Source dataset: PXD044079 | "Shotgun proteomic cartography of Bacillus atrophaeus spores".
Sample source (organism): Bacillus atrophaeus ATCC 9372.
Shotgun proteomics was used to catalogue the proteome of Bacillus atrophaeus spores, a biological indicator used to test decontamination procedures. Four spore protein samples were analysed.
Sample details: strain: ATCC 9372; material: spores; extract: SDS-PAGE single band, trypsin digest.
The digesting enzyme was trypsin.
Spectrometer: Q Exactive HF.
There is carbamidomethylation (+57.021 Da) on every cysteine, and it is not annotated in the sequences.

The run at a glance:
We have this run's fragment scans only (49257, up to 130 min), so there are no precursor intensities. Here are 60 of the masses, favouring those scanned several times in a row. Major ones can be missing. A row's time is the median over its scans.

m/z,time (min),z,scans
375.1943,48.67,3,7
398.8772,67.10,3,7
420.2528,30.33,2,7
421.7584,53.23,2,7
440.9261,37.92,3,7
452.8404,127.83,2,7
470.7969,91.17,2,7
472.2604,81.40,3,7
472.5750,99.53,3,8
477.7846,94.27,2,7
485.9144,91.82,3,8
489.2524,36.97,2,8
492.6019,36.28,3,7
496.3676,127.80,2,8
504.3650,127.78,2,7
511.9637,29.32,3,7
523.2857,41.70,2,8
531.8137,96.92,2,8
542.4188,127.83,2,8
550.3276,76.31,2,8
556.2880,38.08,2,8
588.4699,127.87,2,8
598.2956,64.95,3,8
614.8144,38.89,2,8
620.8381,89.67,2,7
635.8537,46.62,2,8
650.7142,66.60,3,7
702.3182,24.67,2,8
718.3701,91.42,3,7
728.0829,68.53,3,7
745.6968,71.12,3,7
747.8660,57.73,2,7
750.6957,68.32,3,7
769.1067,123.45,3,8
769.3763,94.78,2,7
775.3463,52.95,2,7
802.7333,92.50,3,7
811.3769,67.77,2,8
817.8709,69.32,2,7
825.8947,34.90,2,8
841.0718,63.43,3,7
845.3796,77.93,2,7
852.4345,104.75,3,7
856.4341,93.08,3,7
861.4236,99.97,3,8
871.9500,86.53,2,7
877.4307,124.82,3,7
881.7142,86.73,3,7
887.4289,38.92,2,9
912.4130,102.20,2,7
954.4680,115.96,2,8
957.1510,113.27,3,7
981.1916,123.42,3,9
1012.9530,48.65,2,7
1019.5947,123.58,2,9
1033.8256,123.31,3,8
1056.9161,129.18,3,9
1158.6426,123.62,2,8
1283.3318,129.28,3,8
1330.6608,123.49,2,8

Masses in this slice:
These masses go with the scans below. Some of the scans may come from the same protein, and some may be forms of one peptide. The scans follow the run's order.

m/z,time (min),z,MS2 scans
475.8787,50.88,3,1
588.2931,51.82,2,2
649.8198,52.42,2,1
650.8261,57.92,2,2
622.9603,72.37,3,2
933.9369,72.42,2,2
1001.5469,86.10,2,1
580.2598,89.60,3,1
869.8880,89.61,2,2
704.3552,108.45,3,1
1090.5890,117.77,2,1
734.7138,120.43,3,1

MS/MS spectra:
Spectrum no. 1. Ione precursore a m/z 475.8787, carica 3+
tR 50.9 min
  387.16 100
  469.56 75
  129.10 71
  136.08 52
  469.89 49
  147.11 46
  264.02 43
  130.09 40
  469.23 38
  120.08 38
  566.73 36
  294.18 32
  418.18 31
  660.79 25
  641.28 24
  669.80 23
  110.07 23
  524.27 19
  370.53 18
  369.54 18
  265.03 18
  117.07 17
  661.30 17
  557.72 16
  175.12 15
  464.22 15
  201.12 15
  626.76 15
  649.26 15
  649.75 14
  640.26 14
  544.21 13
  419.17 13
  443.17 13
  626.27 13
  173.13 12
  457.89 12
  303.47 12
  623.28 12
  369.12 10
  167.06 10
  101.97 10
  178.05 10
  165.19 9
Shortlist:
#1 SGYGLEKETEFK plus a calcium ion in place of two protons (+37.947 Da), site not determined, probability 90%
From: Imidazolonepropionase (hutI, A0ABN3ZFY3)
Fragment ions: a2 = 117.07, imm(F) = 120.08, y1-H2O = 129.10, y1-NH3 = 130.09, imm(Y) = 136.08, y1 = 147.11, y2 = 294.18, b7++ = 387.16, b8-NH3++ = 443.17, y4 = 524.27, b10-H2O++ = 557.72, b10++ = 566.73, b11++ = 640.26, y10++ = 641.28, y11-H2O++ = 660.79, y11++ = 669.80

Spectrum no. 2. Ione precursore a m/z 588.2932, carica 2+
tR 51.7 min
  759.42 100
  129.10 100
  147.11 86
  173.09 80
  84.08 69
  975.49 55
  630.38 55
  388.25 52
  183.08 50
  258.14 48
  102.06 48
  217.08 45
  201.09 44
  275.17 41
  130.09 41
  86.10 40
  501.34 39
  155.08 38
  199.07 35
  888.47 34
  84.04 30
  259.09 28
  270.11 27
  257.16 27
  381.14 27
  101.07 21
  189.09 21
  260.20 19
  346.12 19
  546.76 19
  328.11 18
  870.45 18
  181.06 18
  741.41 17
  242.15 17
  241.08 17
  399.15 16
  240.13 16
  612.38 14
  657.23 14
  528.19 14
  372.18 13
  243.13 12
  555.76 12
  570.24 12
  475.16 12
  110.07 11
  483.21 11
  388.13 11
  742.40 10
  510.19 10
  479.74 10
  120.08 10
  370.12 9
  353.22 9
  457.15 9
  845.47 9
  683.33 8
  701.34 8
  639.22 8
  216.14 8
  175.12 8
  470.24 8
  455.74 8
Shortlist:
#1 EASEEELLQK, probability 99%
From: Imidazolonepropionase (hutI, A0ABN3ZFY3)
Fragment ions: imm(E-H2O) = 84.04, imm(K-NH3) = 84.08, imm(L/I) = 86.10, imm(Q) = 101.07, a1 = 102.06, y1-H2O = 129.10, y1-NH3 = 130.09, y1 = 147.11, a2 = 173.09, b2-H2O = 183.08, internal SE-CO = 189.09, internal SE-H2O = 199.07, b2 = 201.09, internal SE = 217.08, internal EE-H2O = 241.08, internal LQ = 242.15, internal EL = 243.13, y2-H2O = 257.16, y2-NH3 = 258.14, internal EE = 259.09, b3-H2O = 270.11, y2 = 275.17, internal SEE-H2O = 328.11, internal SEE = 346.12, internal EEE-H2O = 370.12, internal EEL = 372.18, internal EEE = 388.13, y3 = 388.25, b4-H2O = 399.15, internal SEEE = 475.16, y8-NH3++ = 479.74, y4 = 501.34, b5-H2O = 528.19, y5-H2O = 612.38, y5 = 630.38, b6-H2O = 657.23, y6-H2O = 741.41, y6-NH3 = 742.40, y6 = 759.42, y7-H2O = 870.45, y7 = 888.47, y8 = 975.49

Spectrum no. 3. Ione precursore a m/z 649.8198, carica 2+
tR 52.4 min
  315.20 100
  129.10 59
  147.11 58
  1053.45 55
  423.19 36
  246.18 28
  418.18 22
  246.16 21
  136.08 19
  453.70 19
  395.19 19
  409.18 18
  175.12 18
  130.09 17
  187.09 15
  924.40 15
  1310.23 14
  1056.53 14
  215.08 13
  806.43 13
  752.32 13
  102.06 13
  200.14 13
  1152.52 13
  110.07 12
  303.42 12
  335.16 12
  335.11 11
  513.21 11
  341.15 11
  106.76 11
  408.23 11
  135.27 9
Shortlist: not identified

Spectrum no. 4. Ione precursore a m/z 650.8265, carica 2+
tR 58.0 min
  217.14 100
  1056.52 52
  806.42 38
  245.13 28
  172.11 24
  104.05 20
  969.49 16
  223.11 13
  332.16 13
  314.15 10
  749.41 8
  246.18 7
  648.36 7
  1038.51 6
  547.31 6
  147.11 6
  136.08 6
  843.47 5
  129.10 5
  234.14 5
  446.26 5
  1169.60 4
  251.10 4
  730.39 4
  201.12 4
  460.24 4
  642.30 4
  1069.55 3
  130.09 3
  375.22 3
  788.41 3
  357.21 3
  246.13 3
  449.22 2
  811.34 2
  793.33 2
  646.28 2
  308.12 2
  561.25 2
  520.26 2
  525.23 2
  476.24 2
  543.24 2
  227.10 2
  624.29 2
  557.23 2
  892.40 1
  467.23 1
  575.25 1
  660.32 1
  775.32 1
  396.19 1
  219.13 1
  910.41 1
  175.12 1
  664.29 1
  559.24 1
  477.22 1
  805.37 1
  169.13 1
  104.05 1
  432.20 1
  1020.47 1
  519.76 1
Shortlist:
#1 MLSYGTTTAEVK, probability 99%
From: Imidazolonepropionase (hutI, A0ABN3ZFY3)
Fragment ions: imm(M) = 104.05, y1-H2O = 129.10, y1-NH3 = 130.09, imm(Y) = 136.08, y1 = 147.11, internal LS = 201.12, a2 = 217.14, internal SY-CO = 223.11, b2 = 245.13, y2 = 246.18, internal SY = 251.10, internal SYG = 308.12, b3-H2O = 314.15, b3 = 332.16, y3-H2O = 357.21, y3 = 375.22, y4 = 446.26, y9-H2O++ = 476.24, b4-H2O = 477.22, y10-H2O++ = 519.76, y5 = 547.31, y6 = 648.36, y7 = 749.41, y8-H2O = 788.41, y8 = 806.42, y9 = 969.49, y10-H2O = 1038.51, y10 = 1056.52, y11 = 1169.60

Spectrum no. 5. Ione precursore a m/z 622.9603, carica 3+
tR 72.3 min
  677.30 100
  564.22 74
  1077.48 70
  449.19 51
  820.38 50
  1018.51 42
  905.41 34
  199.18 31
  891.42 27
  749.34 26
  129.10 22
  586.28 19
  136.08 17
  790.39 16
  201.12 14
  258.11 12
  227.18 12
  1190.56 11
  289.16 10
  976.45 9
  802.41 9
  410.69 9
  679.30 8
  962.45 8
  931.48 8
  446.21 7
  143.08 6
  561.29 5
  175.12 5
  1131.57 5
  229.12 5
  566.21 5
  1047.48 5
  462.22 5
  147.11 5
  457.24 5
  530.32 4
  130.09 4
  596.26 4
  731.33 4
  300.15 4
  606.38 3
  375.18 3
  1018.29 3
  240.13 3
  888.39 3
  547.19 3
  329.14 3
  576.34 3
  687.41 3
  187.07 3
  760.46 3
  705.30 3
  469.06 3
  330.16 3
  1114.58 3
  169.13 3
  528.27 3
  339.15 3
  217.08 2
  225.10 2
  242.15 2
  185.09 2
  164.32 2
Shortlist:
#1 KGAEAEYAAADIIDCGGR, probability 99%
From: Imidazolonepropionase (hutI, A0ABN3ZFY3)
Fragment ions: imm(Y) = 136.08, internal AA = 143.08, y1 = 175.12, b4-NH3++ = 185.09, internal AD = 187.07, internal II-CO = 199.18, internal DI-CO = 201.12, y4++ = 225.10, internal II = 227.18, internal DI = 229.12, b3-NH3 = 240.13, internal GAE = 258.11, y3 = 289.16, internal ADI = 300.15, internal GAEA = 329.14, y6++ = 339.15, b7++ = 375.18, b8++ = 410.69, b9++ = 446.21, y4 = 449.19, b5 = 457.24, y5-NH3 = 547.19, y5 = 564.22, b6 = 586.28, y6 = 677.30, b7-H2O = 731.33, b7 = 749.34, y7 = 790.39, b8 = 820.38, y8-NH3 = 888.39, b9 = 891.42, y8 = 905.41, b10 = 962.45, y9 = 976.45, y10 = 1047.48, b11 = 1077.48, b12 = 1190.56

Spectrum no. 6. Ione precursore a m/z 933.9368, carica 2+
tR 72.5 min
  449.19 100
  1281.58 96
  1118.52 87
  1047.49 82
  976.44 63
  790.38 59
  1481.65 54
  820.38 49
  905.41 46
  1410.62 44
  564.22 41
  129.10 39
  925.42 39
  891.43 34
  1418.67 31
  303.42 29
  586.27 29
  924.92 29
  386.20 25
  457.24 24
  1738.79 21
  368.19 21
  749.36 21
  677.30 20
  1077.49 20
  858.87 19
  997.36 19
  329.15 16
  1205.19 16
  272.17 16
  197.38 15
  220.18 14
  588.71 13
The same neutral mass as scan 5, in a different charge state and at about the same time. The peaks in common include scan 5's b11, y4, y5, y6, y7, y8, y9 and y10.
Shortlist:
#1 KGAEAEYAAADIIDCGGR, probability 99%
From: Imidazolonepropionase (hutI, A0ABN3ZFY3)
Fragment ions: internal GAEA = 329.15, b4-H2O = 368.19, b4 = 386.20, y4 = 449.19, b5 = 457.24, y5 = 564.22, b6 = 586.27, y6 = 677.30, b7 = 749.36, y7 = 790.38, b8 = 820.38, b9 = 891.43, y8 = 905.41, parent-H2O++ = 924.92, parent-NH3++ = 925.42, y9 = 976.44, y10 = 1047.49, b11 = 1077.49, y11 = 1118.52, y12 = 1281.58, y13 = 1410.62, b14 = 1418.67, y14 = 1481.65, y17 = 1738.79

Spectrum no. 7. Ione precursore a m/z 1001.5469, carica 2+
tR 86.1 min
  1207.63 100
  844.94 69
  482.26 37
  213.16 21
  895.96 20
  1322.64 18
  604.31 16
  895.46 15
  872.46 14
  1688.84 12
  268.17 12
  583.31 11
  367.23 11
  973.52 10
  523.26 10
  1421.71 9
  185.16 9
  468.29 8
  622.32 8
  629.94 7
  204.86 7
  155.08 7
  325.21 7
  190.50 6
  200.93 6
Shortlist:
#1 LVTPGLVDPHTHLVFGGSR, probability 99%
From: Imidazolonepropionase (hutI, A0ABN3ZFY3)
Fragment ions: internal PG = 155.08, a2 = 185.16, b2 = 213.16, internal PGL = 268.17, internal PGLV = 367.23, b5 = 468.29, internal PGLVD = 482.26, y5 = 523.26, y11++ = 604.31, y6 = 622.32, y16++ = 844.94, y8 = 872.46, y17++ = 895.46, y17++ iso1 = 895.96, y9 = 973.52, y11 = 1207.63, y12 = 1322.64, y13 = 1421.71

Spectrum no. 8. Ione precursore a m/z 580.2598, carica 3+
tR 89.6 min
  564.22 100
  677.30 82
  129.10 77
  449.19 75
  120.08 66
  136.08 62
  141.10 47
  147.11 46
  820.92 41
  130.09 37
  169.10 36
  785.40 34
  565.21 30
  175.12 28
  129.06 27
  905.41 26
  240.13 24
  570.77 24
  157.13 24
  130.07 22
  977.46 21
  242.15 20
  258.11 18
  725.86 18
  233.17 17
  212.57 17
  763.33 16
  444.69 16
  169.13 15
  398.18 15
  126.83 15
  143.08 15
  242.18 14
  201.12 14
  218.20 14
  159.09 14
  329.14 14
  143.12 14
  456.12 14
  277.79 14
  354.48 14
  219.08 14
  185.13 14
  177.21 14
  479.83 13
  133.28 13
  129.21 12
Compared with scan 6, the neutral mass is about 128.10 Da lighter. Recurring here: scan 6's y4, y5, y6 and y8. Shifted by that mass: scan 6's b5 to 329.14 (b4 here), b9 to 763.33 (b8 here).
Shortlist:
#1 GAEAEYAAADIIDCGGR, probability 99%
From: Imidazolonepropionase (hutI, A0ABN3ZFY3)
Fragment ions: b2 = 129.06, imm(Y) = 136.08, y1 = 175.12, b3 = 258.11, b4 = 329.14, y4 = 449.19, y5 = 564.22, y6 = 677.30, b8 = 763.33, y8 = 905.41

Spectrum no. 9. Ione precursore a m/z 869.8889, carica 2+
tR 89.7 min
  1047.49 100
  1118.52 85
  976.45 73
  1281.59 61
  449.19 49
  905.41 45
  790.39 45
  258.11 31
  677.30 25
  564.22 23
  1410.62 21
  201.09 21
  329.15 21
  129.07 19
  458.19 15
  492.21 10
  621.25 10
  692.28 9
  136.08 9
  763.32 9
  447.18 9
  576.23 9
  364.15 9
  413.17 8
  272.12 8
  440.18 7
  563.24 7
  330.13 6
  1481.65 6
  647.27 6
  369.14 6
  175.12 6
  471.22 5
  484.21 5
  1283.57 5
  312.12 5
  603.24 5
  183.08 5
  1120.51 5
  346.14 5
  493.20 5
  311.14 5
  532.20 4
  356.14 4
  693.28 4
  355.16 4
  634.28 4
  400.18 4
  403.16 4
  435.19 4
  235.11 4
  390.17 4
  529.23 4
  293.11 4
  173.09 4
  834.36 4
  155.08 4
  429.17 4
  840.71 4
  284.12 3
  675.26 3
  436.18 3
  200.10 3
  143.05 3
Same neutral mass as scan 8, at another charge and at about the same time. The peaks in common include scan 8's b3, b4, b8, y1, y4, y5, y6 and y8.
Shortlist:
#1 GAEAEYAAADIIDCGGR, probability 99%
From: Imidazolonepropionase (hutI, A0ABN3ZFY3)
Fragment ions: b2 = 129.07, imm(Y) = 136.08, internal AE-CO = 173.09, y1 = 175.12, internal AE-H2O = 183.08, internal AE = 201.09, internal YA = 235.11, b3 = 258.11, internal AEA = 272.12, internal EY = 293.11, b4-H2O = 311.14, internal EAE-H2O = 312.12, b4 = 329.15, internal EAE = 330.13, internal AEY-H2O = 346.14, internal AEY = 364.15, internal AEYA = 435.19, b5-H2O = 440.18, y4 = 449.19, b5 = 458.19, y5 = 564.22, b6-H2O = 603.24, b6 = 621.25, y6 = 677.30, b7 = 692.28, b8 = 763.32, y7 = 790.39, b9 = 834.36, y8 = 905.41, y9 = 976.45, y10 = 1047.49, y11 = 1118.52, y12 = 1281.59, y13 = 1410.62, y14 = 1481.65

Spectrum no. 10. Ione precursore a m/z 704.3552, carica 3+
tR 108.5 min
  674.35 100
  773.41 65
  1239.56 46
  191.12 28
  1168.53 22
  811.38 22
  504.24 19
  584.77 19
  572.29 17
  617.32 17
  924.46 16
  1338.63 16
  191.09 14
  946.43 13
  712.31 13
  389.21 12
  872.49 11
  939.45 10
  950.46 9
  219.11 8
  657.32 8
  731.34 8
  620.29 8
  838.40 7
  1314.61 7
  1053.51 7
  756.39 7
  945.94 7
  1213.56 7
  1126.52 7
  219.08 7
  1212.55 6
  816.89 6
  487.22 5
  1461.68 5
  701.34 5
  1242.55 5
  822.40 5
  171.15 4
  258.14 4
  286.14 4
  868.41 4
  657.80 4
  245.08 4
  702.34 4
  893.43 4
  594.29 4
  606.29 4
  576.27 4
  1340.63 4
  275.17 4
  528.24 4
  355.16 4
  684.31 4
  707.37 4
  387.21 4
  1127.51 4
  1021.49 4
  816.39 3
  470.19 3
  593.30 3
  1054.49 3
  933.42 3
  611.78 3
Shortlist:
#1 SMQDLHVIEDAVVGIDNQK, probability 99%
From: Imidazolonepropionase (hutI, A0ABN3ZFY3)
Fragment ions: a2 = 191.09, b2 = 219.08, internal ED = 245.08, y2-NH3 = 258.14, y2 = 275.17, internal DAV = 286.14, y7++ = 387.21, y3 = 389.21, y4-NH3 = 487.22, y4 = 504.24, b10++ = 584.77, y11++ = 594.29, y5 = 617.32, b11++ = 620.29, y6-NH3 = 657.32, y6 = 674.35, a6 = 684.31, b6 = 712.31, y7-NH3 = 756.39, y7 = 773.41, b7 = 811.38, y8 = 872.49, b8 = 924.46, b9 = 1053.51, b10 = 1168.53, b11 = 1239.56, b12 = 1338.63

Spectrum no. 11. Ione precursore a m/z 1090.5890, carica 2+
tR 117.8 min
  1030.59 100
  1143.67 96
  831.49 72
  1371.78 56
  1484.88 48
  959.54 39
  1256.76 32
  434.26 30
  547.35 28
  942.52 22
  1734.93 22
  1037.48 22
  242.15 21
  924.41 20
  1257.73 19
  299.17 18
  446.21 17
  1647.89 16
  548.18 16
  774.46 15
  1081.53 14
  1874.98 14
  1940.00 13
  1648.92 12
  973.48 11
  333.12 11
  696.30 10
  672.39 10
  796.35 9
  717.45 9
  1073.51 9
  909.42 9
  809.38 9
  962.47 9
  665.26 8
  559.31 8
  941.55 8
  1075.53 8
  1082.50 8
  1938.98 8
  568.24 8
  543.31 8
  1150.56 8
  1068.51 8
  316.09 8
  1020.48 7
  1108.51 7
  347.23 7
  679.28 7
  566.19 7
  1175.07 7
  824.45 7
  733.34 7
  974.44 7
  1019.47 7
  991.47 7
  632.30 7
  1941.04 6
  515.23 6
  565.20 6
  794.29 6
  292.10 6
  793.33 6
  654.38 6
Shortlist:
#1 IQGM(ox)SYLDILAQGGGILSTVK, probability 99%
From: Imidazolonepropionase (hutI, A0ABN3ZFY3)
Fragment ions: b2 = 242.15, internal GM(ox)S = 292.10, b3 = 299.17, internal QGM(ox) = 333.12, y3 = 347.23, y4 = 434.26, b4 = 446.21, b5-H2O = 515.23, y5 = 547.35, b6-CH4SO = 632.30, b6-NH3 = 679.28, b6 = 696.30, y7 = 717.45, y8 = 774.46, b7 = 809.38, y9 = 831.49, b8 = 924.41, y10-H2O = 941.55, y10-NH3 = 942.52, y10 = 959.54, b9-H2O = 1019.47, b9-NH3 = 1020.48, y11 = 1030.59, b9 = 1037.48, y12 = 1143.67, b10 = 1150.56, y13 = 1256.76, y14 = 1371.78, y15 = 1484.88, y17 = 1734.93, y19 = 1938.98, y19 iso1 = 1940.00

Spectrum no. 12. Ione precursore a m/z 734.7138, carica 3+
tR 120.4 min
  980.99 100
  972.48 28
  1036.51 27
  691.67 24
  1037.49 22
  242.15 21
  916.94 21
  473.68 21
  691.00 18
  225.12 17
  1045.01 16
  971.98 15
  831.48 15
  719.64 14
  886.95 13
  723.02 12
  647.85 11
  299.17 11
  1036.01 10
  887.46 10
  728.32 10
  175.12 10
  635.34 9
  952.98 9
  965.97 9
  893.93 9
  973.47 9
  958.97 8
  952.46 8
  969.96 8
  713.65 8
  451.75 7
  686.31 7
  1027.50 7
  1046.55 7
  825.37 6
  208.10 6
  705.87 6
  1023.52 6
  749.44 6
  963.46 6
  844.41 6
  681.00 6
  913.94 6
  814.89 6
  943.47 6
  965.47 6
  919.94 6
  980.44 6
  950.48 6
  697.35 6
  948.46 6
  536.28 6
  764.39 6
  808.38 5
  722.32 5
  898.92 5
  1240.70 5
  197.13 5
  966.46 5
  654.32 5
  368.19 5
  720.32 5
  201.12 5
Shortlist: no reliable match

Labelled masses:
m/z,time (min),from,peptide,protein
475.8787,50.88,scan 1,SGYGLEKETEFK with a calcium ion in place of two protons (+37.947 Da) (unlocalised),hutI
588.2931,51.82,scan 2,EASEEELLQK,hutI
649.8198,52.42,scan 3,unknown,-
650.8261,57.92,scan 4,MLSYGTTTAEVK,hutI
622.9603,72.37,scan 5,KGAEAEYAAADIIDCGGR,hutI
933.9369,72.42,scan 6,KGAEAEYAAADIIDCGGR,hutI
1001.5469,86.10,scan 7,LVTPGLVDPHTHLVFGGSR,hutI
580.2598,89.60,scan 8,GAEAEYAAADIIDCGGR,hutI
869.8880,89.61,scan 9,GAEAEYAAADIIDCGGR,hutI
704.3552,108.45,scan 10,SMQDLHVIEDAVVGIDNQK,hutI
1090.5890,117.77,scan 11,IQGM(ox)SYLDILAQGGGILSTVK,hutI
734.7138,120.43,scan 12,unknown,-

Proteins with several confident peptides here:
- Scans 1, 2, 4, 5, 6, 7, 8, 9, 10 and 11: 8 peptides of Imidazolonepropionase (hutI, A0ABN3ZFY3). These scans cover residues 28-46, 53-89, 97-117, 121-130 and 138-161 of its 421 residues.